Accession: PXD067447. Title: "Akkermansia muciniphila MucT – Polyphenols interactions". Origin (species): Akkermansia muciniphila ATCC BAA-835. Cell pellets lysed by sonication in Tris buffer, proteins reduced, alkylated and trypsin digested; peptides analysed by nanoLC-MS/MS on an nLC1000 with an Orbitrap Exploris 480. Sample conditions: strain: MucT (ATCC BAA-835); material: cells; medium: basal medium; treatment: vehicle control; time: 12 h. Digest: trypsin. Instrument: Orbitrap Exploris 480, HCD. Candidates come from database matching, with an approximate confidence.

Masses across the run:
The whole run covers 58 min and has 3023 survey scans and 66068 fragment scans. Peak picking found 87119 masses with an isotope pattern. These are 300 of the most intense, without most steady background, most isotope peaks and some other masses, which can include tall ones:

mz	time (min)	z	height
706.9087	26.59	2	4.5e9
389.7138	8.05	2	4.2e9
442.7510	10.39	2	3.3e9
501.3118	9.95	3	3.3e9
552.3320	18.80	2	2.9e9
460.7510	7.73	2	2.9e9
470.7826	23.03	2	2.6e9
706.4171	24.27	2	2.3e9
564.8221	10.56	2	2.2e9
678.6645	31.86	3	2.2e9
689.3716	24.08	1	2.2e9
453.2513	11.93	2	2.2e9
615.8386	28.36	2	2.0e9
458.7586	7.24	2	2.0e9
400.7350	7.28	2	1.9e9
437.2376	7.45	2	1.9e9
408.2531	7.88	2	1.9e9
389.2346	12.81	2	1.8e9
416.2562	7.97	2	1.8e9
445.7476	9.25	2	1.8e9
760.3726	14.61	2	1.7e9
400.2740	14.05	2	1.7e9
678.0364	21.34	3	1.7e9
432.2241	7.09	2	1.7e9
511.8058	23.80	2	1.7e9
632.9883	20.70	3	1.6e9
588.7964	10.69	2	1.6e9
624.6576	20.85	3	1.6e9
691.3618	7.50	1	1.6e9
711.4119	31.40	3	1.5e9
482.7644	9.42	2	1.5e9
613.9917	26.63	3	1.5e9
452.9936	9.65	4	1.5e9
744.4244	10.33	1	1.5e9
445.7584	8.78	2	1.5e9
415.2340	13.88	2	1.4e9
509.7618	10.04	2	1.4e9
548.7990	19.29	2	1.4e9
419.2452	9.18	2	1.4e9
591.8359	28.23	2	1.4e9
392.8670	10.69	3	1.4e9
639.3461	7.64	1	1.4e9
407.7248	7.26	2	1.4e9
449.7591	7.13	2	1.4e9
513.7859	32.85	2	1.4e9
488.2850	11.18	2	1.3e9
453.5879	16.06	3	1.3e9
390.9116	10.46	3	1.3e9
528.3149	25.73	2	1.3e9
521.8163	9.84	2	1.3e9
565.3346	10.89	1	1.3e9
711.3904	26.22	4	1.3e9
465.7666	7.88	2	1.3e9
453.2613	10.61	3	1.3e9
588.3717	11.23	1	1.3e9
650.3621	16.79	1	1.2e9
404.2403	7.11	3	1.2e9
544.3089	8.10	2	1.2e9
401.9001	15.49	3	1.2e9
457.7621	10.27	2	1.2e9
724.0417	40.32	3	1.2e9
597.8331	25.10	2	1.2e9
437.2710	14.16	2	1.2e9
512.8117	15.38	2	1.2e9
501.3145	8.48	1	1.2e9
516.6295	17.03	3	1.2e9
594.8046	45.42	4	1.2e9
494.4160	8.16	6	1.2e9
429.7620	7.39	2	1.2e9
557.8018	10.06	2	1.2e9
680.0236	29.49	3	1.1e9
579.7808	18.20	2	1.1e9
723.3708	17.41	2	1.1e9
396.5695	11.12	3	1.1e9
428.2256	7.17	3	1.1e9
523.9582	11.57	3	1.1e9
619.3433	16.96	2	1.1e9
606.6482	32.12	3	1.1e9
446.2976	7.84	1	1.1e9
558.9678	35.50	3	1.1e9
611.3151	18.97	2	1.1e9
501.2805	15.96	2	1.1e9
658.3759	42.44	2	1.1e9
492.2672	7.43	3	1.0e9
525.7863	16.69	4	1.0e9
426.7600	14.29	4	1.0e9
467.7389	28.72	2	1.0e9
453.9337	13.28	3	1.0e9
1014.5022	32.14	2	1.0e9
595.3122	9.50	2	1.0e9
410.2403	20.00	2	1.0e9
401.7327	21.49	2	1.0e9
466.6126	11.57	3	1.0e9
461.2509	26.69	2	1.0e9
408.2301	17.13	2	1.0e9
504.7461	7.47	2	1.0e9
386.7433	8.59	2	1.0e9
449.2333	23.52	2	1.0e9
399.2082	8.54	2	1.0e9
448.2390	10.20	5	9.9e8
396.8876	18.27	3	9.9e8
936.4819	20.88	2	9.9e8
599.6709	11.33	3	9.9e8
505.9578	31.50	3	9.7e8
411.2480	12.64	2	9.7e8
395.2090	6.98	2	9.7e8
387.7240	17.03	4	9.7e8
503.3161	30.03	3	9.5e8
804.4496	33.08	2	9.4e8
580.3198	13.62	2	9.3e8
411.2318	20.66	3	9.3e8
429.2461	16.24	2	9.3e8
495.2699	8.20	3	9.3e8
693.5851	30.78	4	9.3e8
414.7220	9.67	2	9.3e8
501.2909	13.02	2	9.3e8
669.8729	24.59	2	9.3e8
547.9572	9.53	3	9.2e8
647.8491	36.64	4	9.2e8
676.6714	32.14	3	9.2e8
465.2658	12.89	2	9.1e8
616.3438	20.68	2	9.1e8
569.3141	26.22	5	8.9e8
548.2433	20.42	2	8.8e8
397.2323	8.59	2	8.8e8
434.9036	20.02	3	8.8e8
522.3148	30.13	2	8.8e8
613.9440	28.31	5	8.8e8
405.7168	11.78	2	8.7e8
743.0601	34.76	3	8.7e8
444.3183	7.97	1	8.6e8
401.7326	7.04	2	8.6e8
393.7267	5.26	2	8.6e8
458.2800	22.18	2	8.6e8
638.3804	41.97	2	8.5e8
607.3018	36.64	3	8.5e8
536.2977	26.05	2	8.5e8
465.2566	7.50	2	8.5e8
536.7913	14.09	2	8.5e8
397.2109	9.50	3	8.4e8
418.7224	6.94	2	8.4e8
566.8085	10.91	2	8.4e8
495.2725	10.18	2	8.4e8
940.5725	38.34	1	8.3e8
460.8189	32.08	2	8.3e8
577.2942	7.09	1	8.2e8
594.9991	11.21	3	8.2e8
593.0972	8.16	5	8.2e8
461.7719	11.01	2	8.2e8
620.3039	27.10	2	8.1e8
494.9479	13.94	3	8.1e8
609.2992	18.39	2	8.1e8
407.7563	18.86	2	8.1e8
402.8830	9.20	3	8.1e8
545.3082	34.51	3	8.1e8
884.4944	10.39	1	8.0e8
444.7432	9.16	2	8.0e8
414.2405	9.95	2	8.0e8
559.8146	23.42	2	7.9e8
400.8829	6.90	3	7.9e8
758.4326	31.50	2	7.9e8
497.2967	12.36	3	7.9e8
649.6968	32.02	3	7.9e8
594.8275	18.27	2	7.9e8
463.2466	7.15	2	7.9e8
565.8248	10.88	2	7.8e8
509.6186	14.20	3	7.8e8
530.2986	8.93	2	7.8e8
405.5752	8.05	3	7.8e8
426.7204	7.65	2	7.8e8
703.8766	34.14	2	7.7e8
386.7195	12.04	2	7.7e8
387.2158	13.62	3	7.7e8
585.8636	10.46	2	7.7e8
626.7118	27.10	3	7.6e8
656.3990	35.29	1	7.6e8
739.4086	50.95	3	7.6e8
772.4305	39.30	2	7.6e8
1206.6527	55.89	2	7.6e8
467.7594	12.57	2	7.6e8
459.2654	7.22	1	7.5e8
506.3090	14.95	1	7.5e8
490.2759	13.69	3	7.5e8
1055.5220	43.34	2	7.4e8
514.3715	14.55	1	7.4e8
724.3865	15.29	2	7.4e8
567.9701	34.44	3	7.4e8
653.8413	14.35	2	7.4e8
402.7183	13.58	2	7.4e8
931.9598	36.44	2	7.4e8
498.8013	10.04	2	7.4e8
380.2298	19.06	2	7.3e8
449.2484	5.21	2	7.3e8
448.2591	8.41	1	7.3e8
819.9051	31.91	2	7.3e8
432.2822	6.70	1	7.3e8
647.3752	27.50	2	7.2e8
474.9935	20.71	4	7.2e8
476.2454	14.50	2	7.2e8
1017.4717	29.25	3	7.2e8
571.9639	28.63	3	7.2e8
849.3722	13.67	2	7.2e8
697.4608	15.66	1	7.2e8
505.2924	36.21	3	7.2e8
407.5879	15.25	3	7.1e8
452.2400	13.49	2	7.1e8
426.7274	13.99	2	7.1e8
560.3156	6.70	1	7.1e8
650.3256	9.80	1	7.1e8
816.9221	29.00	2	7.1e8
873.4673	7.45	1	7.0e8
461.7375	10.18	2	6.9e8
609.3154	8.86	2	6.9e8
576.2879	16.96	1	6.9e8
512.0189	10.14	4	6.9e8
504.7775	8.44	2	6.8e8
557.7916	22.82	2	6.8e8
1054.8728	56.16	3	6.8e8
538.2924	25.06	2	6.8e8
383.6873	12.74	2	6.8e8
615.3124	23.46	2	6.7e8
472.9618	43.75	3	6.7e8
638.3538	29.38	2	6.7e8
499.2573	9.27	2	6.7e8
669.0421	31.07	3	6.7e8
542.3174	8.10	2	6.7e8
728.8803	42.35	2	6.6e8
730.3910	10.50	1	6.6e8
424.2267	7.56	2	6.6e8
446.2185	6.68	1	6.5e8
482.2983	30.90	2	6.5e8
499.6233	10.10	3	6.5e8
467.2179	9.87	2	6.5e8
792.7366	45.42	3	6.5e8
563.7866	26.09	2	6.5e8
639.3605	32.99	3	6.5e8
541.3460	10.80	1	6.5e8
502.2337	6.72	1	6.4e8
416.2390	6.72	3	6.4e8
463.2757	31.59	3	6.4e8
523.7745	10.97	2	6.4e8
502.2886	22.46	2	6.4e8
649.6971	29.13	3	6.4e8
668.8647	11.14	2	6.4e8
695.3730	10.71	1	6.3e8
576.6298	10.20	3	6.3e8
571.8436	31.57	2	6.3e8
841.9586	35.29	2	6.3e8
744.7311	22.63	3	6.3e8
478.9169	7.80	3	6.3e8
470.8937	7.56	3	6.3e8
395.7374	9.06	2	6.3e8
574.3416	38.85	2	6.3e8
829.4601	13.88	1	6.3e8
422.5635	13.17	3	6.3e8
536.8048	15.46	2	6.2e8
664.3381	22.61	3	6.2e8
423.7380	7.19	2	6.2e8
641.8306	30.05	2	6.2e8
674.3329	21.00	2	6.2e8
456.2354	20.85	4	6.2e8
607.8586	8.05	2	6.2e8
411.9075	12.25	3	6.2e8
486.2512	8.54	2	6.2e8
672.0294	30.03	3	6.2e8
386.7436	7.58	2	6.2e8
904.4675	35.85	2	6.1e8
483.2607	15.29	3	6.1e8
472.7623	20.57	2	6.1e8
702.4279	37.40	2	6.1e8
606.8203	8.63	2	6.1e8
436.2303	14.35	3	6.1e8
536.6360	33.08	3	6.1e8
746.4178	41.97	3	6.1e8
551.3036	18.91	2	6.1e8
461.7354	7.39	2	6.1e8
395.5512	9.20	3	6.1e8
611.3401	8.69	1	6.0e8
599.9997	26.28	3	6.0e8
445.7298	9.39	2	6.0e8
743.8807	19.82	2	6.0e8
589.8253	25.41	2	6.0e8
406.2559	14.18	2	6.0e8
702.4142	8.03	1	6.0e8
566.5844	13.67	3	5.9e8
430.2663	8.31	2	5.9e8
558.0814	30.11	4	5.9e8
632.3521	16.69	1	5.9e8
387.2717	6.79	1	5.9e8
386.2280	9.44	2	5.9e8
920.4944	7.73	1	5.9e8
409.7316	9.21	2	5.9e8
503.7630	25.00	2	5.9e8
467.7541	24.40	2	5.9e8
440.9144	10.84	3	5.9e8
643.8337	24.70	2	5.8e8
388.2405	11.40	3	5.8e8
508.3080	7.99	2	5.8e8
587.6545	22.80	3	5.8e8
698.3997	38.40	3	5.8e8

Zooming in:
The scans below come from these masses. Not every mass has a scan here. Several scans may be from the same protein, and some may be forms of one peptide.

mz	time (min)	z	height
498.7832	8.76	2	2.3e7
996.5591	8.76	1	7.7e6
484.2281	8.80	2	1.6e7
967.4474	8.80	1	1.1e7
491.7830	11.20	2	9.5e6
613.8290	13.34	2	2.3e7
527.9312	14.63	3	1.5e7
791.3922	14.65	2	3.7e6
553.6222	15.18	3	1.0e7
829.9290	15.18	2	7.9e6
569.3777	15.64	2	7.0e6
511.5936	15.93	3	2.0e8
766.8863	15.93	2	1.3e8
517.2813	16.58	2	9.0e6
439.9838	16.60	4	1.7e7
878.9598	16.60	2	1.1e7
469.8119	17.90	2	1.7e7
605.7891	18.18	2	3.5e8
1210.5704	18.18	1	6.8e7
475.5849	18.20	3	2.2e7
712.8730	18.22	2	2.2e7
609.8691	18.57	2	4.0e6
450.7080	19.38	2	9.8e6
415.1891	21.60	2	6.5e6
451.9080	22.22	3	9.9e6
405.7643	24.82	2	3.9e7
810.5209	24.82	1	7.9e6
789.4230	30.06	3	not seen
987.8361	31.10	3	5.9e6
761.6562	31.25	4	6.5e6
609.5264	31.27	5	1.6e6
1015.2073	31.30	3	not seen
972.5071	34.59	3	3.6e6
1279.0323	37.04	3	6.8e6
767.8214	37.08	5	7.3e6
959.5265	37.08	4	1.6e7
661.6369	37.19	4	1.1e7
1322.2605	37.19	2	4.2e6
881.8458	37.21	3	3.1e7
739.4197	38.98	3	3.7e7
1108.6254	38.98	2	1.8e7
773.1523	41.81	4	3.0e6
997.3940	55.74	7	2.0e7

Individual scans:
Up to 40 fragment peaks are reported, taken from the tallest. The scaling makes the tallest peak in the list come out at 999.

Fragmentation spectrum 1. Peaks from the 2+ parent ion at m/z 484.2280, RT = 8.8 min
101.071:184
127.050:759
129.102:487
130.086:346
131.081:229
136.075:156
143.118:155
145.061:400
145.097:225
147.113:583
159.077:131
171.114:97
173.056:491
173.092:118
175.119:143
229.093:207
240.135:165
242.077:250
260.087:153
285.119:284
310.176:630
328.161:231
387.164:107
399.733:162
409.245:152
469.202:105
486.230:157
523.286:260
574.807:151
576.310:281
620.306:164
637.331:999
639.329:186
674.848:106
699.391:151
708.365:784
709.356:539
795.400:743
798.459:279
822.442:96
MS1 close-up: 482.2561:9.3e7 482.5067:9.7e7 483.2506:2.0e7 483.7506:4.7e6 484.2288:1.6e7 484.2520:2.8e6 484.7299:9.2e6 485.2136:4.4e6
Ions assigned:
y1 +K: 147.113
y2 +Y: 310.176
y3 +V: 409.245
y4 +N: 523.286
y5 +N: 637.331
y6 +A: 708.365
y7 +S: 795.400
b2 +GD: 173.056
b3 +S: 260.087
y1-H2O: 129.102
y1-NH3: 130.086
y5-NH3: 620.306
b3-H2O: 242.077
a2: 145.061
internal SA-CO: 131.081
internal SA: 159.077
internal NN: 229.093
internal NNV: 328.161
internal SANN: 387.164
Y immonium: 136.075
Possible peptides:
  GDSANNVYK (prob. 99%)
Source protein: Elongation factor P (efp, B2UQH2)

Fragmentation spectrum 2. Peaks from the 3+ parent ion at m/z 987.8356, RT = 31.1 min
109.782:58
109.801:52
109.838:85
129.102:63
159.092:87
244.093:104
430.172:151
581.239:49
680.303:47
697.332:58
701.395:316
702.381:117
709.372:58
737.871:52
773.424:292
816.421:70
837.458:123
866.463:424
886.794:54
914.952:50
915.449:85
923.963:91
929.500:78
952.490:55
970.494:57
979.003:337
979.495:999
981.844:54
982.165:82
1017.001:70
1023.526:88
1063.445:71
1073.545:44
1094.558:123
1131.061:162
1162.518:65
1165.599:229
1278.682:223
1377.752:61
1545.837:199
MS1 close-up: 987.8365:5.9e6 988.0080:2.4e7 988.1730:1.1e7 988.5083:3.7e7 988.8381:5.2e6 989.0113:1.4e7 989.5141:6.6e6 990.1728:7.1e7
Ions assigned:
y7: 701.395
y8 +D: 816.421
y9 +I: 929.500
b10: 1063.445
b11 +V: 1162.518
b14 2+ +KIA: 737.871
b19 2+: 1017.001
b20 2+ +I: 1073.545
b21 2+ +D: 1131.061
precursor-H2O 3+: 981.844
precursor-NH3 3+: 982.165
W immonium: 159.092
Possible peptides:
  STDGGRTWSDVKIAIDDSKIDPSLGATR (prob. 60%)
Source protein: exo-alpha-sialidase (Amuc_1835, B2UN42), if the peptide is right
Probably co-isolated: QDWPAVIAAADKYRENK (2+, m/z 988.01): b2 244.093, b3 430.172, b6 697.332, y6 837.458, b9 952.490, b10 1023.526, y9 1094.558, y10 1165.599, y11 1278.682, y12 1377.752, y14 1545.837

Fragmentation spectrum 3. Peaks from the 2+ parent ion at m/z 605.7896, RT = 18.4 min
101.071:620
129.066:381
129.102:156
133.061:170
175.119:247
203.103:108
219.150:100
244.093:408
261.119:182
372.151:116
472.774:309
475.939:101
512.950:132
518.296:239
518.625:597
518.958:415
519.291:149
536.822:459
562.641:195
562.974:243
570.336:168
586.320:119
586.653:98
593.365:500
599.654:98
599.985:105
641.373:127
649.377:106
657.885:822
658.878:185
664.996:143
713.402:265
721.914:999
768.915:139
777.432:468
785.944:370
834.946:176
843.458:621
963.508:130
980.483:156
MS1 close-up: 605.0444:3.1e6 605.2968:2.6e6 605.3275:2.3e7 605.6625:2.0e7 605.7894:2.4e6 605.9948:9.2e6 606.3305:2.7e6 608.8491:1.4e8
Ions assigned:
y1 +N: 133.061
y9: 980.483
a2: 203.103
Possible peptides:
  TEDGSYLGRVN (prob. 60%)
Source protein: Elongation factor P (efp, B2UQH2), if the peptide is right
Probably co-isolated: GADQQEIKFRAPVQAR (3+, m/z 605.33): b2 129.066, y1 175.119, b3 244.093, b4 372.151, y5 570.336, y6 641.373

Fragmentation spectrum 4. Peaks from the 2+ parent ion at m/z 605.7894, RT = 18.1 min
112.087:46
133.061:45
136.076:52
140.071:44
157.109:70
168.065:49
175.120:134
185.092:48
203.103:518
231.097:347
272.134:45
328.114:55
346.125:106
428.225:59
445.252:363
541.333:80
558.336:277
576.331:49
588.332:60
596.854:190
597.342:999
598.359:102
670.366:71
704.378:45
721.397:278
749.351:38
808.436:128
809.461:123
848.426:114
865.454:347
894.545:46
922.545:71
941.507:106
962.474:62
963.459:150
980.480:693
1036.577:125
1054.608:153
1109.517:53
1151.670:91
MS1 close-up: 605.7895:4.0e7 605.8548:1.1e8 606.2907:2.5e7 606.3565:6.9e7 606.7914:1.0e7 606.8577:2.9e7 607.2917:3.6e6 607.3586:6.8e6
Ions assigned:
y1 +N: 133.061
y4 +GRV: 445.252
y5 +L: 558.336
y6 +Y: 721.397
y7 +S: 808.436
y8 +G: 865.454
y9 +D: 980.480
y10 +E: 1109.517
b2 +TE: 231.097
b3 +D: 346.125
y4-NH3: 428.225
y6-NH3: 704.378
y8-NH3: 848.426
y9-H2O: 962.474
y9-NH3: 963.459
b3-H2O: 328.114
a2: 203.103
R-NH3 immonium: 112.087
Y immonium: 136.076
Possible peptides:
  TEDGSYLGRVN (prob. 99%)
Source protein: Elongation factor P (efp, B2UQH2)
Probably co-isolated: RLSALGPGGLNR (2+, m/z 605.85): y1 175.120, y7 670.366, b9 809.461, b10 922.545, y11 1054.608

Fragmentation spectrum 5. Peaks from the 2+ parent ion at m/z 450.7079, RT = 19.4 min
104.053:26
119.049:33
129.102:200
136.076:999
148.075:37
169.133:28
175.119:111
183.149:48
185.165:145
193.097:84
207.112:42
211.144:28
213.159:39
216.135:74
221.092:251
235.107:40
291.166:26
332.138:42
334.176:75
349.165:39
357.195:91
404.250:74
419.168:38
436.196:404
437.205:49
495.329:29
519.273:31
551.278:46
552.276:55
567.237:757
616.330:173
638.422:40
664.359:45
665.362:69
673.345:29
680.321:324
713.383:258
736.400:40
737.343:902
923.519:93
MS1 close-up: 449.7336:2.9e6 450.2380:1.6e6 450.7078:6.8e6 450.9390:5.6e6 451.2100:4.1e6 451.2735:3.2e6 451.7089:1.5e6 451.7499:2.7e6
Ions assigned:
y1 +R: 175.119
y2 +C(+71.04): 349.165
y3 +S: 436.196
y4 +M: 567.237
y5 +L: 680.321
y6 +G: 737.343
b2 +YG: 221.092
b3 +L: 334.176
y2-NH3: 332.138
y3-NH3: 419.168
a2: 193.097
M immonium: 104.053
Y immonium: 136.076
Possible peptides:
  YGLMSC(+71.04)R (prob. 90%)
Source protein: exo-alpha-sialidase (Amuc_1835, B2UN42)

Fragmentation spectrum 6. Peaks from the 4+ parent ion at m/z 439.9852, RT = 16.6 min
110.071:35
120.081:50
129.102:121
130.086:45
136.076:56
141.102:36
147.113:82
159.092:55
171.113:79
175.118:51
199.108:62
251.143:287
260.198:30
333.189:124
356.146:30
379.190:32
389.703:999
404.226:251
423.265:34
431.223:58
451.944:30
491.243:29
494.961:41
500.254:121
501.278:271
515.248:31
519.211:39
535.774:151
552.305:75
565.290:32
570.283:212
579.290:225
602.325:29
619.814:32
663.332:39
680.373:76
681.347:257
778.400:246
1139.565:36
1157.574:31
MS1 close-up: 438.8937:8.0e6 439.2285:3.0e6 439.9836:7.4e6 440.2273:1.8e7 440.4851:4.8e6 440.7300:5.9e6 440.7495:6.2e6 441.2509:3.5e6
Ions assigned:
y1 +R: 175.118
y3 +GT: 333.189
y4 +A: 404.226
y5 +P: 501.278
y5 2+: 251.143
b7 2+: 379.190
b9 2+ +IE: 500.254
b10 2+ +A: 535.774
b11 +S: 1157.574
b11 2+: 579.290
b11-H2O: 1139.565
b11-H2O 2+: 570.283
b12-H2O 2+: 619.814
H immonium: 110.071
F immonium: 120.081
Possible peptides:
  TGGFHTRIEASVPAGTR (prob. 99%)
Source protein: exo-alpha-sialidase (Amuc_1835, B2UN42)

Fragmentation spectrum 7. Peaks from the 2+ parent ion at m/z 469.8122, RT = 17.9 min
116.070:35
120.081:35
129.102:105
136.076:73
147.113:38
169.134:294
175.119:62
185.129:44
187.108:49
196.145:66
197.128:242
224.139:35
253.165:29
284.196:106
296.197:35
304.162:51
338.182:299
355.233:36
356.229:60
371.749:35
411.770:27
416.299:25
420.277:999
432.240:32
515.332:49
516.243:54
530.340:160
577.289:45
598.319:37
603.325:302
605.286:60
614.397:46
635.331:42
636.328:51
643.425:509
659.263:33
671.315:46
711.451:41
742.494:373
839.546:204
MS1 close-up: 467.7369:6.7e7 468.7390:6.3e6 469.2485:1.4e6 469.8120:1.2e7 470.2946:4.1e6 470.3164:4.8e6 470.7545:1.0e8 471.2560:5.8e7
Ions assigned:
y1 +K: 147.113
y3 +LR: 416.299
y4 +N: 530.340
y5 +I: 643.425
y6 +V: 742.494
y6 2+: 371.749
y7 +P: 839.546
y7 2+: 420.277
b2 +VP: 197.128
b3 +V: 296.197
y1-H2O: 129.102
a2: 169.134
Possible peptides:
  VPVINLRK (prob. 99%)
Source protein: Elongation factor P (efp, B2UQH2)

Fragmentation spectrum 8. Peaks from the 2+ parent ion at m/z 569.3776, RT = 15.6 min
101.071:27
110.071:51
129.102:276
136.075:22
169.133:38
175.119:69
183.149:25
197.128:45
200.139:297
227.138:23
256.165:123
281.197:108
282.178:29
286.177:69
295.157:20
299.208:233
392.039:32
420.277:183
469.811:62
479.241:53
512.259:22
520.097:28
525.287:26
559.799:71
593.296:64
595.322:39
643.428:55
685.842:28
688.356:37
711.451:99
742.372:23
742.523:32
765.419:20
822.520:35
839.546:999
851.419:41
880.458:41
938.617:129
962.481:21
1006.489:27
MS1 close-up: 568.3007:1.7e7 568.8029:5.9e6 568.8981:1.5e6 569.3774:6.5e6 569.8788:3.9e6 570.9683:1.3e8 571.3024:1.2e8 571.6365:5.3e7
Relative to scan 7, the neutral mass is about 199.13 Da heavier. Shared peaks include scan 7's y5, y7 and y7 2+.
Ions assigned:
y5: 643.428
y7 +PV: 839.546
y7 2+: 420.277
y8 +V: 938.617
y8 2+: 469.811
b2 +AK: 200.139
b3 +V: 299.208
y1-H2O: 129.102
y7-NH3: 822.520
b3-H2O: 281.197
b3-NH3: 282.178
internal VP-CO: 169.133
internal VP: 197.128
Possible peptides:
  AKVPVINLRK (prob. 90%)
Source protein: Elongation factor P (efp, B2UQH2)

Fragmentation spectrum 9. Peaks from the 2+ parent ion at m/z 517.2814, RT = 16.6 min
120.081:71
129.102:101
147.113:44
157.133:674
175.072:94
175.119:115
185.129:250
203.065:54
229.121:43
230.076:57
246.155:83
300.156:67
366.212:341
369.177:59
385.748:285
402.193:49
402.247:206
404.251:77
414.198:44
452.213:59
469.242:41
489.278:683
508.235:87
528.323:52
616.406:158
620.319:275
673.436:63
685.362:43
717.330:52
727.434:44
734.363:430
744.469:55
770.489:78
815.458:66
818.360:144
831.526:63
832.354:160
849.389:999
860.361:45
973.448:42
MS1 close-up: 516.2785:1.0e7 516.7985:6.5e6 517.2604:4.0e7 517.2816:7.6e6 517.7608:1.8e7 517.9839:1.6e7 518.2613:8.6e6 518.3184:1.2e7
Ions assigned:
y1 +K: 147.113
y4 +GTV: 404.251
y6 +VL: 616.406
y7 +Q: 744.469
b2 +DS: 203.065
y1-H2O: 129.102
y7-NH3: 727.434
a2: 175.072
Possible peptides:
  DSSQVLGTVK (prob. 90%)
Source protein: exo-alpha-sialidase (Amuc_1835, B2UN42)
Probably co-isolated: ALDNMSGVAR (2+, m/z 517.26): y1 175.119, b2 185.129, y2 246.155, b3 300.156, y4 402.247, b4 414.198, y5 489.278, y6 620.319, y7 734.363, y8 849.389

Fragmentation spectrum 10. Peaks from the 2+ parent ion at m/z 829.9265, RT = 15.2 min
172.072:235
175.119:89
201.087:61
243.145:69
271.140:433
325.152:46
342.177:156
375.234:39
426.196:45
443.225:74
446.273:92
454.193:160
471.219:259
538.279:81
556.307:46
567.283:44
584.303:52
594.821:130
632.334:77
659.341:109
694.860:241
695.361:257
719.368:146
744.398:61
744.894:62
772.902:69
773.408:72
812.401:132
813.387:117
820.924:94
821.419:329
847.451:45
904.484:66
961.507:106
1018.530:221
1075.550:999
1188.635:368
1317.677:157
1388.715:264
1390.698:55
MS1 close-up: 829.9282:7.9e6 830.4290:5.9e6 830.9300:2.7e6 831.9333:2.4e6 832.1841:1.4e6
Ions assigned:
y1 +R: 175.119
y3 +SL: 375.234
y4 +A: 446.273
y6 +GE: 632.334
y7 +S: 719.368
y9 +GK: 904.484
y10 +G: 961.507
y11 +G: 1018.530
y12 +G: 1075.550
y12 2+: 538.279
y13 +I: 1188.635
y13 2+: 594.821
y14 +E: 1317.677
y14 2+: 659.341
y15 +A: 1388.715
y15 2+: 694.860
y16 2+ +V: 744.398
y17 2+ +G: 772.902
b2 +NG: 172.072
b3 +V: 271.140
b4 +A: 342.177
b5 +E: 471.219
b6 +I: 584.303
b4-NH3: 325.152
b5-NH3: 454.193
b6-NH3: 567.283
a3: 243.145
a5: 443.225
a6: 556.307
precursor-H2O 2+: 820.924
precursor-NH3 2+: 821.419
internal AE: 201.087
y15 2+ isotope: 695.361
y16 2+ isotope: 744.894
y17 2+ isotope: 773.408
Possible peptides:
  NGVAEIGGGGKSGEASLR (prob. 99%)
Source protein: exo-alpha-sialidase (Amuc_1835, B2UN42)

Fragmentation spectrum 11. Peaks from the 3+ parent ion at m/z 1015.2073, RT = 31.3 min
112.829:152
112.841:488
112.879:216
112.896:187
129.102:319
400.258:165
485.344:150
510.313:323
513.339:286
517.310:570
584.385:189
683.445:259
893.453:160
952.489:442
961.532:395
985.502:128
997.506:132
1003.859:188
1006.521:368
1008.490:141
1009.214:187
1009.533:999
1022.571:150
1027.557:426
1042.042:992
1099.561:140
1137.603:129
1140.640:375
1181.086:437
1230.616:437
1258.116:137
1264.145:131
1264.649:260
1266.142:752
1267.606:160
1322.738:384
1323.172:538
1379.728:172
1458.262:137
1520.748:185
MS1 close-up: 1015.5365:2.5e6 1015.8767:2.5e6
Ions assigned:
y5: 517.310
y10: 1027.557
y11 +L: 1140.640
y18 2+: 985.502
y19 2+ +I: 1042.042
y20 2+ +D: 1099.561
y21 2+ +Y: 1181.086
y22 2+ +V: 1230.616
y23 2+ +A: 1266.142
y27 2+: 1458.262
b4: 400.258
b5 +L: 513.339
b6 +A: 584.385
b7 +V: 683.445
b9 +YD: 961.532
b17 2+: 952.489
b23 2+: 1264.145
a5: 485.344
precursor-H2O 3+: 1009.214
precursor-NH3 3+: 1009.533
b23 2+ isotope: 1264.649
Possible peptides:
  KGTLLAVYDIRYNHSGDLPANIDVGVSR (prob. 90%)
Source protein: exo-alpha-sialidase (Amuc_1835, B2UN42)

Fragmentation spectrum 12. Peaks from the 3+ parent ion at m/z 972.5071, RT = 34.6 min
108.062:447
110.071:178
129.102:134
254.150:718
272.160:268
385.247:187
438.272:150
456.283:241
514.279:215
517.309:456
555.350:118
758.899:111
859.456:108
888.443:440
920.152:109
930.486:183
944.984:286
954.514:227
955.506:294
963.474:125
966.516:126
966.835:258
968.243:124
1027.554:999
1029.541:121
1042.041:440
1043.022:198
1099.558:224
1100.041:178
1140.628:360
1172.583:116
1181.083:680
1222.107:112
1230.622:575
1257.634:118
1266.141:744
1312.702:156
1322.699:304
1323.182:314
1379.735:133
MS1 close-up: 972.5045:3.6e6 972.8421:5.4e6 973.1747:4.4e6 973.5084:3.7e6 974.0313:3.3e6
Against scan 11, the neutral mass is about 128.10 Da lighter. Shared peaks include that scan's y5, y10, y11, y19 2+, y20 2+, y21 2+, y22 2+ and y23 2+. Moved by the same mass, divided by the ion's charge: scan 11's b4 to 272.160 (b3 here), b5 to 385.247 (b4 here), b6 to 456.283 (b5 here), b7 to 555.350 (b6 here), b17 2+ to 888.443 (b16 2+ here).
Ions assigned:
y5: 517.309
y8 +NID: 859.456
y10 +PA: 1027.554
y10 2+: 514.279
y11 +L: 1140.628
y13 +GD: 1312.702
y19 2+: 1042.041
y20 2+ +D: 1099.558
y21 2+ +Y: 1181.083
y22 2+ +V: 1230.622
y23 2+ +A: 1266.141
b3 +GTL: 272.160
b4 +L: 385.247
b5 +A: 456.283
b6 +V: 555.350
b12: 1379.735
b13 2+ +H: 758.899
b16 2+ +SGD: 888.443
b17 2+ +L: 944.984
y21-NH3 2+: 1172.583
y22-NH3 2+: 1222.107
y23-NH3 2+: 1257.634
b3-H2O: 254.150
b5-H2O: 438.272
precursor-H2O 3+: 966.516
precursor-NH3 3+: 966.835
H immonium: 110.071
Possible peptides:
  GTLLAVYDIRYNHSGDLPANIDVGVSR (prob. 99%)
Source protein: exo-alpha-sialidase (Amuc_1835, B2UN42)

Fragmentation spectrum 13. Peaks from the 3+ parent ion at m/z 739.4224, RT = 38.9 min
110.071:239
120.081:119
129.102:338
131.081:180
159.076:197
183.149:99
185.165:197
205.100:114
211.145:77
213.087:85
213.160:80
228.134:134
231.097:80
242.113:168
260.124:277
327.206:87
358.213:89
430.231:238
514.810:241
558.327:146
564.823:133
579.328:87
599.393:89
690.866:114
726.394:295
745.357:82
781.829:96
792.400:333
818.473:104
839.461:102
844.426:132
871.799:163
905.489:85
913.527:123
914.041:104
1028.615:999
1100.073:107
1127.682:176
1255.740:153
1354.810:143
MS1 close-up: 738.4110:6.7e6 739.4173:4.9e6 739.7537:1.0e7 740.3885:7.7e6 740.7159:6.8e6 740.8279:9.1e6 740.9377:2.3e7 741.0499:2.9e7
Ions assigned:
y4: 430.231
y5 +K: 558.327
y7 +FI: 818.473
y9 +PL: 1028.615
y9 2+: 514.810
y10 +V: 1127.682
y11 +Q: 1255.740
y12 +V: 1354.810
b2 +SA: 159.076
b3 +T: 260.124
y1-H2O: 129.102
y6-H2O 2+: 327.206
b3-H2O: 242.113
b8-H2O: 745.357
b9-H2O: 844.426
a2: 131.081
internal PL-CO: 183.149
internal LV-CO: 185.165
internal PL: 211.145
internal LV: 213.160
internal VQ: 228.134
internal PLF: 358.213
internal PLFIK: 599.393
F immonium: 120.081
Possible peptides:
  SATMTTGLVVQVPLFIKPGEK (prob. 90%)
Source protein: Elongation factor P (efp, B2UQH2)

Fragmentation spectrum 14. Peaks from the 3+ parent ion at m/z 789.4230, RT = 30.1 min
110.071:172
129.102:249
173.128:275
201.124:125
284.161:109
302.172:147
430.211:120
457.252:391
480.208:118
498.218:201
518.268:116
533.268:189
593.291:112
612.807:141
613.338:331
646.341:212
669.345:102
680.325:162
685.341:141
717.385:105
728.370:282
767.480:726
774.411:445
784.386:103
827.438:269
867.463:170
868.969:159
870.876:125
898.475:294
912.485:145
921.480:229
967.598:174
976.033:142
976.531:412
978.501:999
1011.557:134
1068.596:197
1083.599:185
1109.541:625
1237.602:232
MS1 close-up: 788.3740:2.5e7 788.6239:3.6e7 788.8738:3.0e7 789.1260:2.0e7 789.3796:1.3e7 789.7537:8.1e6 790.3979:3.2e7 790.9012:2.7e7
Ions assigned:
y5: 457.252
y7 +GV: 613.338
y8 +D: 728.370
y9 +V: 827.438
y10 +A: 898.475
y11 +L: 1011.557
b12-H2O 2+: 612.807
b13-H2O 2+: 669.345
Possible peptides:
  TAQLKEPVCQGSLLAVDGVPGAGR (prob. 90%)
Source protein: exo-alpha-sialidase (Amuc_1835, B2UN42)
Probably co-isolated: LGATQMGFGAITEQR (2+, m/z 790.40): y4 533.268, y6 717.385, y7 774.411, y8 921.480, y9 978.501, y10 1109.541, y11 1237.602

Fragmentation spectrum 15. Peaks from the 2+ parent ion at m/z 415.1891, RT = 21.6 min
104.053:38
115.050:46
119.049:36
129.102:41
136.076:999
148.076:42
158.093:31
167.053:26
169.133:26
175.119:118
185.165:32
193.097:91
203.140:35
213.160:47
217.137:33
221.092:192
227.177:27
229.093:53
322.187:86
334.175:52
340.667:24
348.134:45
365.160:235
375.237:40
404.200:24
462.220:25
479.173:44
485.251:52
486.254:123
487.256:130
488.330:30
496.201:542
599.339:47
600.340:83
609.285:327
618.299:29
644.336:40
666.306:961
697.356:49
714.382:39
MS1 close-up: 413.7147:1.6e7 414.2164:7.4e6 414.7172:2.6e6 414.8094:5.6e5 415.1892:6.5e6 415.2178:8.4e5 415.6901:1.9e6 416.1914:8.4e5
Compared with scan 5, the neutral mass is about 71.04 Da lighter. Recurring here: that scan's b2, b3 and y1. Shifted by that mass: scan 5's y3 to 365.160, y4 to 496.201, y5 to 609.285, y6 to 666.306.
Ions assigned:
y1 +R: 175.119
y3 +SC: 365.160
y4 +M: 496.201
y5 +L: 609.285
y6 +G: 666.306
b2 +YG: 221.092
b3 +L: 334.175
y1-NH3: 158.093
y3-NH3: 348.134
y4-NH3: 479.173
a2: 193.097
M immonium: 104.053
Y immonium: 136.076
Possible peptides:
  YGLMSCR (prob. 99%)
Source protein: exo-alpha-sialidase (Amuc_1835, B2UN42)

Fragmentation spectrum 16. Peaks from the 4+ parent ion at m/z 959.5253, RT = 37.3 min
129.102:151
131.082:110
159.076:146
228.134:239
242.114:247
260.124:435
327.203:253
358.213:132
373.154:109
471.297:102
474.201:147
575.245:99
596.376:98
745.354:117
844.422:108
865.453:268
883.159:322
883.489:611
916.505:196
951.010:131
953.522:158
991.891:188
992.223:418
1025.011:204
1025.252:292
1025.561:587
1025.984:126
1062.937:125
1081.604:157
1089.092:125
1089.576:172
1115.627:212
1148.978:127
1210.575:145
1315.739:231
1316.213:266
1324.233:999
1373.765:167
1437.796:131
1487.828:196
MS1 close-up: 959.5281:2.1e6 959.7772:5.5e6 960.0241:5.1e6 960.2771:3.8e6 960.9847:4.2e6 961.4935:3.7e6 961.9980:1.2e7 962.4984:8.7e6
Against scan 13, this peptide measures about 1618.83 Da heavier. The peaks in common include that scan's b2 and b3. Shifted by that mass, divided by the ion's charge: scan 13's y9 2+ to 1324.233 (y24 2+ here).
Ions assigned:
y8: 865.453
y11 +TED: 1210.575
y16 2+: 883.489
y20 2+: 1089.092
y24 2+: 1324.233
y24 3+: 883.159
y25 2+ +V: 1373.765
y26 2+ +Q: 1437.796
y27 3+ +V: 991.891
y30 3+ +GLV: 1081.604
y32 3+ +TT: 1148.978
b2 +SA: 159.076
b3 +T: 260.124
b11: 1089.576
y24-NH3 2+: 1315.739
b3-H2O: 242.114
b4-H2O: 373.154
b5-H2O: 474.201
b6-H2O: 575.245
b8-H2O: 745.354
b9-H2O: 844.422
a2: 131.082
internal VQ: 228.134
internal VVQ: 327.203
internal PLF: 358.213
internal PLFI: 471.297
y27 3+ isotope: 992.223
Possible peptides:
  SATMTTGLVVQVPLFIKPGEKISVKTEDGSYLGRVN (prob. 90%)
Source protein: Elongation factor P (efp, B2UQH2)

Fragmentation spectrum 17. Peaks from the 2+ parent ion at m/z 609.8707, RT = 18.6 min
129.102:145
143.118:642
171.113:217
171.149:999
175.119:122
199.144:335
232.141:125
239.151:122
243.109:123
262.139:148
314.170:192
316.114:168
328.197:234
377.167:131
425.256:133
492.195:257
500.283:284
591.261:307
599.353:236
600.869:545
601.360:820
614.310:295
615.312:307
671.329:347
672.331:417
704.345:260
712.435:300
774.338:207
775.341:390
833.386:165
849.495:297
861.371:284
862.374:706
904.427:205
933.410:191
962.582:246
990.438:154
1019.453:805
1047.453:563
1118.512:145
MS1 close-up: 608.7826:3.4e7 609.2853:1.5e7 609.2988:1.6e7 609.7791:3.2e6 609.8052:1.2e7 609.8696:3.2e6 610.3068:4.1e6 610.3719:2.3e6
Ions assigned:
y1 +R: 175.119
y7: 849.495
y8 +L: 962.582
b3-H2O: 239.151
precursor-H2O 2+: 600.869
precursor-NH3 2+: 601.360
Possible peptides:
  KGALLAVYDIR (prob. 30%)
Source protein: a variant or close relative of exo-alpha-sialidase (Amuc_1835, B2UN42), if the peptide is right
Probably co-isolated: VVDAEIVDDDK (2+, m/z 609.30): b2 199.144, y2 262.139, b3 314.170, y3 377.167, y4 492.195, y5 591.261, y6 704.345, y7 833.386, y8 904.427, y9 1019.453

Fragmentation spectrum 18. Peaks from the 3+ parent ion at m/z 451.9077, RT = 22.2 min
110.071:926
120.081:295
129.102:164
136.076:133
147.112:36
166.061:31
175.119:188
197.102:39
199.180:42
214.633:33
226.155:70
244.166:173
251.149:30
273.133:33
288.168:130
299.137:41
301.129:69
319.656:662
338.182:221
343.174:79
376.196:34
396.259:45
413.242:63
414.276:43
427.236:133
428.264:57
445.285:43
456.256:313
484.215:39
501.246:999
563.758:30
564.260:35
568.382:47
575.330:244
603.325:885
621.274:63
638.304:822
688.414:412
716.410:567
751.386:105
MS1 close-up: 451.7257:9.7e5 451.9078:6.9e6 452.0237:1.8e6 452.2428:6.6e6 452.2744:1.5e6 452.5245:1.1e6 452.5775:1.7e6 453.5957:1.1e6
Ions assigned:
y1 +R: 175.119
y2 +Y: 338.182
y3 +Y: 501.246
y4 +H: 638.304
y4 2+: 319.656
y5 +I: 751.386
y5 2+: 376.196
b3 +GRE: 343.174
b4 +L: 456.256
b5 +F: 603.325
b6 +I: 716.410
b7 2+ +H: 427.236
y3-NH3: 484.215
y4-NH3: 621.274
b2-NH3: 197.102
a4: 428.264
a5: 575.330
a6: 688.414
internal IH: 251.149
internal HY-CO: 273.133
internal HY: 301.129
H immonium: 110.071
F immonium: 120.081
Y immonium: 136.076
Possible peptides:
  GRELFIHYYR (prob. 99%)
Source protein: phosphoglycolate phosphatase (Amuc_0718, B2UQ20)

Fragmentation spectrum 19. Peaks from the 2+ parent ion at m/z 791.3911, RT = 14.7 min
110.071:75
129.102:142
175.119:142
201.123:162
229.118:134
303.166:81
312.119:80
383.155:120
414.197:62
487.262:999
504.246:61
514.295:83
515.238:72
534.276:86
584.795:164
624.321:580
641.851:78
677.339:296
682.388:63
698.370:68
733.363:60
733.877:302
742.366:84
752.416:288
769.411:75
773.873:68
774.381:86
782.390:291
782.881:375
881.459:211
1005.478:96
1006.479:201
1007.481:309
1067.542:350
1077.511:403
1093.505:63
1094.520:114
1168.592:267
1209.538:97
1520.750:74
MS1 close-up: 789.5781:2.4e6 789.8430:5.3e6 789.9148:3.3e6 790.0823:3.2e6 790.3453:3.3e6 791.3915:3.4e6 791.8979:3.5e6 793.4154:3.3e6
Ions assigned:
y1 +R: 175.119
y4 +PTN: 487.262
y5 +H: 624.321
y6 +K: 752.416
y7 +E: 881.459
y8 +W: 1067.542
y8 2+: 534.276
y9 +T: 1168.592
y9 2+: 584.795
y11 2+ +GQ: 677.339
y12 2+ +L: 733.877
b2 +DL: 229.118
b4 +GQ: 414.197
b9-H2O: 1077.511
a2: 201.123
precursor-H2O 2+: 782.390
precursor-NH3 2+: 782.881
H immonium: 110.071
Possible peptides:
  DLGQTWEKHPTNR (prob. 99%)
Source protein: exo-alpha-sialidase (Amuc_1835, B2UN42)

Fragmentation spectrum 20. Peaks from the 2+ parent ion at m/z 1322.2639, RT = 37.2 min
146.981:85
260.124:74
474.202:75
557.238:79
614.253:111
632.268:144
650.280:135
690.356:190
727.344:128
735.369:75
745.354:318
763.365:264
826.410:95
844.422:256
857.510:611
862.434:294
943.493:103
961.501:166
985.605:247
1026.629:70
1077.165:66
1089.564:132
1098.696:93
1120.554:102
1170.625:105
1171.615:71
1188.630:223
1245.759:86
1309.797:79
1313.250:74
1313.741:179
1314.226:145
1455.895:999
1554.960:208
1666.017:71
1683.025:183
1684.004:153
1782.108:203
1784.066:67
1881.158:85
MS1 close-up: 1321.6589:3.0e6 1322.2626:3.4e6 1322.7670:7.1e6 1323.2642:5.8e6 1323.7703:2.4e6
Compared with scan 13, the neutral mass is about 427.27 Da heavier. Recurring here: scan 13's b3. Moved by the same mass: that scan's y4 to 857.510 (y8 here), y5 to 985.605 (y9 here), y7 to 1245.759 (y11 here), y9 to 1455.895 (y13 here), y10 to 1554.960 (y14 here).
Ions assigned:
y8: 857.510
y9 +K: 985.605
y10 +I: 1098.696
y11 +F: 1245.759
y13 +PL: 1455.895
y14 +V: 1554.960
y15 +Q: 1683.025
y17 +VV: 1881.158
b3 +SAT: 260.124
b7: 650.280
b8 +L: 763.365
b9 +V: 862.434
b10 +V: 961.501
b11 +Q: 1089.564
b12 +V: 1188.630
b5-H2O: 474.202
b7-H2O: 632.268
b8-H2O: 745.354
b9-H2O: 844.422
b10-H2O: 943.493
b12-H2O: 1170.625
b12-NH3: 1171.615
a8: 735.369
precursor-H2O 2+: 1313.250
precursor-NH3 2+: 1313.741
Possible peptides:
  SATMTTGLVVQVPLFIKPGEKISVK (prob. 90%)
Source protein: Elongation factor P (efp, B2UQH2)

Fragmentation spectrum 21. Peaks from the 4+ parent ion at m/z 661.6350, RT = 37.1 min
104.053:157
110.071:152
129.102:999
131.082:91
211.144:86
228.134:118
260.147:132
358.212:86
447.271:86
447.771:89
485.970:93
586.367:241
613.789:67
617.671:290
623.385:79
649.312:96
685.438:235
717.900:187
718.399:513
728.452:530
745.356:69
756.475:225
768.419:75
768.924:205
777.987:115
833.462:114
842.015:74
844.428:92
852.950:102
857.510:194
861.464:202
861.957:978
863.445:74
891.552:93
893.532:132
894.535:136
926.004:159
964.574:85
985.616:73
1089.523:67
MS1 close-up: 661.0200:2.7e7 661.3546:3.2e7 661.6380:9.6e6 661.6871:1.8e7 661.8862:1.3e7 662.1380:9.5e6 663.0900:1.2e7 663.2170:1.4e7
Against scan 16, this peptide measures about 1191.56 Da lighter. Shifted by that mass, divided by the ion's charge: that scan's y24 2+ to 728.452 (y13 2+ here), y24 3+ to 485.970 (y13 3+ here), y25 2+ to 777.987 (y14 2+ here), y26 2+ to 842.015 (y15 2+ here).
Ions assigned:
y8: 857.510
y9 +K: 985.616
y11 2+ +FI: 623.385
y13 2+ +PL: 728.452
y13 3+: 485.970
y14 2+ +V: 777.987
y15 2+ +Q: 842.015
y16 2+ +V: 891.552
y1-H2O: 129.102
b8-H2O: 745.356
b9-H2O: 844.428
a2: 131.082
internal PLF: 358.212
M immonium: 104.053
Possible peptides:
  SATMTTGLVVQVPLFIKPGEKISVK (prob. 90%)
Source protein: Elongation factor P (efp, B2UQH2)
Probably co-isolated: MKGETPLEMAHAVGIALGR (3+, m/z 661.02): y6 586.367, y7 685.438, y8 756.475, y9 893.532, y10 964.574

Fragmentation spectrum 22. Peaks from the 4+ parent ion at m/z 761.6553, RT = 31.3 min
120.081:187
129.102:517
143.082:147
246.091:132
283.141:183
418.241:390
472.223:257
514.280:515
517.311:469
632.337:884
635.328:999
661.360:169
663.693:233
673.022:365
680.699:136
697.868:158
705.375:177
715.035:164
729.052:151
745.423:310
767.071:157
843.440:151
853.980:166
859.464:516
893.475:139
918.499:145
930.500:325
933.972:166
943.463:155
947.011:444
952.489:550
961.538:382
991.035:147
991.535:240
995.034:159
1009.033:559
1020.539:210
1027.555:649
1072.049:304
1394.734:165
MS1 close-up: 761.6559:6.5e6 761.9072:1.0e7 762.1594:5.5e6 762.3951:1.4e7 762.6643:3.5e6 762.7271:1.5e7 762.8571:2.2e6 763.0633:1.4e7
The same neutral mass as scan 11, at another charge and at about the same time. Shared peaks include scan 11's b9, b17 2+, y5 and y10.
Ions assigned:
y4: 418.241
y5 +V: 517.311
y6 +D: 632.337
y7 +I: 745.423
y8 +N: 859.464
y9 +A: 930.500
y10 +P: 1027.555
y10 2+: 514.280
b9: 961.538
b17 2+: 952.489
b17 3+: 635.328
b18 2+ +L: 1009.033
b18 3+: 673.022
b19 3+ +P: 705.375
b20 3+ +A: 729.052
b21 3+ +N: 767.071
internal PAN: 283.141
Possible peptides:
  KGTLLAVYDIRYNHSGDLPANIDVGVSR (prob. 90%)
Source protein: exo-alpha-sialidase (Amuc_1835, B2UN42)

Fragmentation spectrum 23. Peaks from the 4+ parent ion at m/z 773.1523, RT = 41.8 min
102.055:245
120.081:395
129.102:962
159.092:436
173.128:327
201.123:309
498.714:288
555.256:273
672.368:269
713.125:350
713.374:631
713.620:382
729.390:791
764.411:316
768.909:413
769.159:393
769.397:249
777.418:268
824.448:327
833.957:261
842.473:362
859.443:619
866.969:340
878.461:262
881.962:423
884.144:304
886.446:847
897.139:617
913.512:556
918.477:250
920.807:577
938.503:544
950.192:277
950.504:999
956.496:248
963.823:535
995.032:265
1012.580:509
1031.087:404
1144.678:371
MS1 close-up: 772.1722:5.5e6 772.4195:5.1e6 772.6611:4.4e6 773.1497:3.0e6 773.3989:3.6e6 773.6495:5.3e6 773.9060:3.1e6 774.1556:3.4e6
Ions assigned:
y6: 672.368
y7 +G: 729.390
y8 +I: 842.473
y9 +A: 913.512
y10 +V: 1012.580
y16 2+: 866.969
y19 2+ +GQA: 995.032
y26 3+: 963.823
b2 +LS: 201.123
y1-H2O: 129.102
a2: 173.128
E immonium: 102.055
F immonium: 120.081
W immonium: 159.092
Possible peptides:
  LSAWAERWTGQAPFEFSIVAIGPNGEKK (prob. 90%)
Source protein: exo-alpha-sialidase (Amuc_1835, B2UN42)

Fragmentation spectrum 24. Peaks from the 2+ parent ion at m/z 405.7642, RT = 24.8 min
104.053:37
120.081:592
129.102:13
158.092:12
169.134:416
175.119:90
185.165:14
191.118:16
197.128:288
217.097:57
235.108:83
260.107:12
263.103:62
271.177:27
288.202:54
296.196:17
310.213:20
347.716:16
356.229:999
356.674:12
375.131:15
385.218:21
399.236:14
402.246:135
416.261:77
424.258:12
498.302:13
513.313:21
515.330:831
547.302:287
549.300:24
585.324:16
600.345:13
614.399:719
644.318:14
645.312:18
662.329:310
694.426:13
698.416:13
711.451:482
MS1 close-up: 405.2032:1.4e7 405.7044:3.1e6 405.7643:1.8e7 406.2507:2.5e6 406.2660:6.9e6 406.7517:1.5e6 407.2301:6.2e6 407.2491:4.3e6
Relative to scan 7, this peptide measures about 128.10 Da lighter. Recurring here: scan 7's b2 and b3. Moved by the same mass: that scan's y3 to 288.202 (y2 here), y4 to 402.246 (y3 here), y5 to 515.330 (y4 here), y6 to 614.399 (y5 here), y7 to 711.451 (y6 here).
Ions assigned:
y1 +R: 175.119
y2 +L: 288.202
y3 +N: 402.246
y4 +I: 515.330
y5 +V: 614.399
y6 +P: 711.451
y6 2+: 356.229
b2 +VP: 197.128
b3 +V: 296.196
y1-NH3: 158.092
y2-NH3: 271.177
y3-NH3: 385.218
y4-NH3: 498.302
y6-NH3: 694.426
y6-NH3 2+: 347.716
a2: 169.134
internal PVI: 310.213
internal PVIN: 424.258
Possible peptides:
  VPVINLR (prob. 99%)
Source protein: Elongation factor P (efp, B2UQH2)

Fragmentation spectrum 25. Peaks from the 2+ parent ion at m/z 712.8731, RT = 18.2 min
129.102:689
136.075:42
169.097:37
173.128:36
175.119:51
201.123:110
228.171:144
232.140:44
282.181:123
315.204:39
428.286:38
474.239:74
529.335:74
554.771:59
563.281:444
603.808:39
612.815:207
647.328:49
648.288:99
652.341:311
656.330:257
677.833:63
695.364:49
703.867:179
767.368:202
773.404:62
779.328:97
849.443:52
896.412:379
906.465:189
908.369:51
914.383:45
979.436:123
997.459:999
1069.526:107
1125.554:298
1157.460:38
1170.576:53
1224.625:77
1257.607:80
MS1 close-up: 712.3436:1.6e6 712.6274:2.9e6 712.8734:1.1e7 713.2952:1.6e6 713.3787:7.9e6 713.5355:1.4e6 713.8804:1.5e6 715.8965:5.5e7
Ions assigned:
y1 +R: 175.119
y2 +G: 232.140
y6: 652.341
y7 +D: 767.368
y8 +E: 896.412
y9 +T: 997.459
y10 +K: 1125.554
y10 2+: 563.281
y11 +V: 1224.625
y11 2+: 612.815
y12 2+ +S: 656.330
b2 +IS: 201.123
b4 +VK: 428.286
b5 +T: 529.335
b7 +ED: 773.404
y10-NH3 2+: 554.771
y11-H2O 2+: 603.808
y12-H2O 2+: 647.328
b3-H2O: 282.181
a2: 173.128
precursor-H2O 2+: 703.867
internal VK: 228.171
internal SVK: 315.204
Y immonium: 136.075
Possible peptides:
  ISVKTEDGSYLGR (prob. 99%)
Source protein: Elongation factor P (efp, B2UQH2)
Probably co-isolated: APSTYGGGLSVSSSR (2+, m/z 713.36): b2 169.097, y9 849.443, y10 906.465, y11 1069.526, y12 1170.576, y13 1257.607

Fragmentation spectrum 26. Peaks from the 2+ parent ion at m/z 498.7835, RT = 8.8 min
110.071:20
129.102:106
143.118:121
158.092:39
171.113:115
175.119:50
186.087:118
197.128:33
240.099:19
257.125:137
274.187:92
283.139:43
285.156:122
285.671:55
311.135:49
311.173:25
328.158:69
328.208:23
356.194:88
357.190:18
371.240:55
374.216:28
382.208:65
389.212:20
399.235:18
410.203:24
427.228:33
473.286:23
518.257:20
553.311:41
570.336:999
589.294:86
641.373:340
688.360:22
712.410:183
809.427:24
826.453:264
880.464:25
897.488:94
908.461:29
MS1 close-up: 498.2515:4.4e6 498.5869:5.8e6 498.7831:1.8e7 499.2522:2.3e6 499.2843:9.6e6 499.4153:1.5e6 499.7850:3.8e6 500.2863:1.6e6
Ions assigned:
y1 +R: 175.119
y3 +AQ: 374.216
y4 +V: 473.286
y5 +P: 570.336
y5 2+: 285.671
y6 +A: 641.373
y7 +A: 712.410
y8 +N: 826.453
y9 +A: 897.488
b2 +VA: 171.113
b3 +N: 285.156
b4 +A: 356.194
b5 +A: 427.228
y1-NH3: 158.092
y3-NH3: 357.190
y5-NH3: 553.311
y8-NH3: 809.427
y9-NH3: 880.464
b5-NH3: 410.203
a2: 143.118
a5: 399.235
internal AN: 186.087
internal PV: 197.128
internal ANA: 257.125
Possible peptides:
  VANAAPVAQR (prob. 99%)
Source protein: exo-alpha-sialidase (Amuc_1835, B2UN42)

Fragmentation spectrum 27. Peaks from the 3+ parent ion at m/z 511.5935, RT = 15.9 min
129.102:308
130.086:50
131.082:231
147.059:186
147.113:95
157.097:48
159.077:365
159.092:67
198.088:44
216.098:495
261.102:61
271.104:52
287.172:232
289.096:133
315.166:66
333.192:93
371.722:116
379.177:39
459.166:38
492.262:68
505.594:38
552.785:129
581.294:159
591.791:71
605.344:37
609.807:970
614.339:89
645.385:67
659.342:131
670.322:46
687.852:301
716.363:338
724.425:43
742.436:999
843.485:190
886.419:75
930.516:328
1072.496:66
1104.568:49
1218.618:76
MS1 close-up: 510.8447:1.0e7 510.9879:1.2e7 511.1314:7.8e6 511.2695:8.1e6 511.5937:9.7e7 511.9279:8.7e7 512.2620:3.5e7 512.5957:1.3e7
Ions assigned:
y1 +K: 147.113
y9: 1218.618
y9 2+: 609.807
y10 2+ +V: 659.342
y11 2+ +G: 687.852
b2 +AS: 159.077
b3 +G: 216.098
b4 +V: 315.166
y1-H2O: 129.102
y1-NH3: 130.086
b3-H2O: 198.088
a2: 131.082
a4: 287.172
precursor-H2O 3+: 505.594
internal GV: 157.097
Possible peptides:
  ASGVM(+15.99)KEDIYLYK (prob. 90%)
Source protein: Uncharacterized protein (CXU22_03320, A0A2N8HF04)

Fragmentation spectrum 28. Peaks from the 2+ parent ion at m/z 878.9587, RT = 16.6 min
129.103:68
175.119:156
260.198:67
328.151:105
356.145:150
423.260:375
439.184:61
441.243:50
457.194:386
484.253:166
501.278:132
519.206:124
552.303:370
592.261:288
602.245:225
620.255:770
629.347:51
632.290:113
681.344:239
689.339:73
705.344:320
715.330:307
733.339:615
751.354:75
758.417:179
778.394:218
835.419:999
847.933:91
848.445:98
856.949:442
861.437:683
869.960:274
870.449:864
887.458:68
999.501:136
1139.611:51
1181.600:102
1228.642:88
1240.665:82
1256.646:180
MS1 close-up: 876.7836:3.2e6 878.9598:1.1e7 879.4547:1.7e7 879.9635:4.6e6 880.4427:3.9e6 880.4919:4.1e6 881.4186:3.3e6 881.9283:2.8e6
Ions assigned:
y1 +R: 175.119
y5: 501.278
y8 +ASV: 758.417
y9 +E: 887.458
y12 2+ +TRI: 629.347
b9: 999.501
b12 +ASV: 1256.646
y5-NH3: 484.253
y11-NH3: 1139.611
y12-NH3: 1240.665
a12: 1228.642
precursor-H2O 2+: 869.960
Possible peptides:
  TGGFHTRIEASVPAGTR (prob. 90%)
Source protein: exo-alpha-sialidase (Amuc_1835, B2UN42)

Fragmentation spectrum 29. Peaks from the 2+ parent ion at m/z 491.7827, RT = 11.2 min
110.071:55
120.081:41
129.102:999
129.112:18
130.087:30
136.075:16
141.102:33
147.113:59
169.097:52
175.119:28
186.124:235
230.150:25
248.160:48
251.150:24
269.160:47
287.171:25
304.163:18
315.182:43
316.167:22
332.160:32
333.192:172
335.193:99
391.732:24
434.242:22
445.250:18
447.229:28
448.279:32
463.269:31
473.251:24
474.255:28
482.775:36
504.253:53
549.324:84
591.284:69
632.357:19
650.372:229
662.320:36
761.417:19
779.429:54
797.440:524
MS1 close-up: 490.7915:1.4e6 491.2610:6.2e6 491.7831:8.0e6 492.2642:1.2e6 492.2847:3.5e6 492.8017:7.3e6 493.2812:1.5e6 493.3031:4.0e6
Ions assigned:
y1 +K: 147.113
y2 +T: 248.160
y3 +S: 335.193
y4 +L: 448.279
y5 +T: 549.324
y6 +T: 650.372
y7 +F: 797.440
y8 2+ +K: 463.269
b2 +GK: 186.124
b3 +F: 333.192
b4 +T: 434.242
y1-H2O: 129.102
y1-NH3: 130.087
y2-H2O: 230.150
y6-H2O: 632.357
y7-H2O: 779.429
b2-NH3: 169.097
b3-H2O: 315.182
b3-NH3: 316.167
precursor-H2O 2+: 482.775
F immonium: 120.081
Possible peptides:
  GKFTTLSTK (prob. 99%)
Source protein: exo-alpha-sialidase (Amuc_1835, B2UN42)
Probably co-isolated: GKKYFSVASGGGTGR (3+, m/z 491.26): y1 175.119, y5 447.229, y6 504.253, y7 591.284, y8 662.320

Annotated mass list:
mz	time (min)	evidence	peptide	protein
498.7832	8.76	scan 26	VANAAPVAQR	exo-alpha-sialidase (B2UN42)
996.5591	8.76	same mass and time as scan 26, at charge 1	VANAAPVAQR	exo-alpha-sialidase (B2UN42)
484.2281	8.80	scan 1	GDSANNVYK	efp
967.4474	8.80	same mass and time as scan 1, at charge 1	GDSANNVYK	efp
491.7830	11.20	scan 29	GKFTTLSTK	exo-alpha-sialidase (B2UN42)
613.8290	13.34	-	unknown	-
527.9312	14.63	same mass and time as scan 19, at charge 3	DLGQTWEKHPTNR	exo-alpha-sialidase (B2UN42)
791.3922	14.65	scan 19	DLGQTWEKHPTNR	exo-alpha-sialidase (B2UN42)
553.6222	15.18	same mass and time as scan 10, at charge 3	NGVAEIGGGGKSGEASLR	exo-alpha-sialidase (B2UN42)
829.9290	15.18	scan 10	NGVAEIGGGGKSGEASLR	exo-alpha-sialidase (B2UN42)
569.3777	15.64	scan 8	AKVPVINLRK	efp
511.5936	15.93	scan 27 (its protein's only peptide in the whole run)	ASGVM(+15.99)KEDIYLYK	Uncharacterized protein (A0A2N8HF04) (rests on one peptide)
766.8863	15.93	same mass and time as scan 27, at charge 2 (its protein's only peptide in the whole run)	ASGVM(+15.99)KEDIYLYK	Uncharacterized protein (A0A2N8HF04) (rests on one peptide)
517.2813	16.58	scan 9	DSSQVLGTVK	exo-alpha-sialidase (B2UN42)
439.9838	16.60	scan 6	TGGFHTRIEASVPAGTR	exo-alpha-sialidase (B2UN42)
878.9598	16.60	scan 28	TGGFHTRIEASVPAGTR	exo-alpha-sialidase (B2UN42)
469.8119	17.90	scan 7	VPVINLRK	efp
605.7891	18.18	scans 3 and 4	TEDGSYLGRVN	efp
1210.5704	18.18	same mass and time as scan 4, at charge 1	TEDGSYLGRVN	efp
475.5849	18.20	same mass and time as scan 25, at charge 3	ISVKTEDGSYLGR	efp
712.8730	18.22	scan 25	ISVKTEDGSYLGR	efp
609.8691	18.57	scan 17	KGALLAVYDIR (only a guess)	a variant or close relative of exo-alpha-sialidase (B2UN42), if the peptide is right
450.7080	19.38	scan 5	YGLMSC(+71.04)R	exo-alpha-sialidase (B2UN42)
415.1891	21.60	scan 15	YGLMSCR	exo-alpha-sialidase (B2UN42)
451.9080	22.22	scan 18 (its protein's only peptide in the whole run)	GRELFIHYYR	phosphoglycolate phosphatase (B2UQ20) (rests on one peptide)
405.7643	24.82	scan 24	VPVINLR	efp
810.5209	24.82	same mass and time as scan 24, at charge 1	VPVINLR	efp
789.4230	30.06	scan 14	TAQLKEPVCQGSLLAVDGVPGAGR	exo-alpha-sialidase (B2UN42)
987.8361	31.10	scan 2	STDGGRTWSDVKIAIDDSKIDPSLGATR (uncertain)	exo-alpha-sialidase (B2UN42), if the peptide is right
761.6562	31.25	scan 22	KGTLLAVYDIRYNHSGDLPANIDVGVSR	exo-alpha-sialidase (B2UN42)
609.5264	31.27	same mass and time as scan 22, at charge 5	KGTLLAVYDIRYNHSGDLPANIDVGVSR	exo-alpha-sialidase (B2UN42)
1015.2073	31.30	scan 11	KGTLLAVYDIRYNHSGDLPANIDVGVSR	exo-alpha-sialidase (B2UN42)
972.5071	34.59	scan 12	GTLLAVYDIRYNHSGDLPANIDVGVSR	exo-alpha-sialidase (B2UN42)
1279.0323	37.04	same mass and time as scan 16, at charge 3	SATMTTGLVVQVPLFIKPGEKISVKTEDGSYLGRVN	efp
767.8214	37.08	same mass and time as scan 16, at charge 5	SATMTTGLVVQVPLFIKPGEKISVKTEDGSYLGRVN	efp
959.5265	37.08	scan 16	SATMTTGLVVQVPLFIKPGEKISVKTEDGSYLGRVN	efp
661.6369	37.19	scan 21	SATMTTGLVVQVPLFIKPGEKISVK	efp
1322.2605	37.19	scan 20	SATMTTGLVVQVPLFIKPGEKISVK	efp
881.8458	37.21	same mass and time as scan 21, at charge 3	SATMTTGLVVQVPLFIKPGEKISVK	efp
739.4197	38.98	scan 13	SATMTTGLVVQVPLFIKPGEK	efp
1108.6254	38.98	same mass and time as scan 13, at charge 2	SATMTTGLVVQVPLFIKPGEK	efp
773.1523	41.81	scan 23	LSAWAERWTGQAPFEFSIVAIGPNGEKK	exo-alpha-sialidase (B2UN42)
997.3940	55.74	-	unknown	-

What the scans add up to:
- Scans 1, 4, 7, 8, 13, 16, 20, 21, 24 and 25: 9 peptides of Elongation factor P (efp, B2UQH2). These scans cover residues 2-11 and 144-188 of its 188 residues. Scan 3 may belong here too.
- Scans 5, 6, 9, 10, 11, 12, 14, 15, 19, 22, 23, 26, 28 and 29: 11 peptides of exo-alpha-sialidase (Amuc_1835, B2UN42). These scans cover residues 28-61, 84-111, 120-136, 243-252, 308-317, 343-370 and 556-592 of its 674 residues. Scans 2 and 17 may belong here too.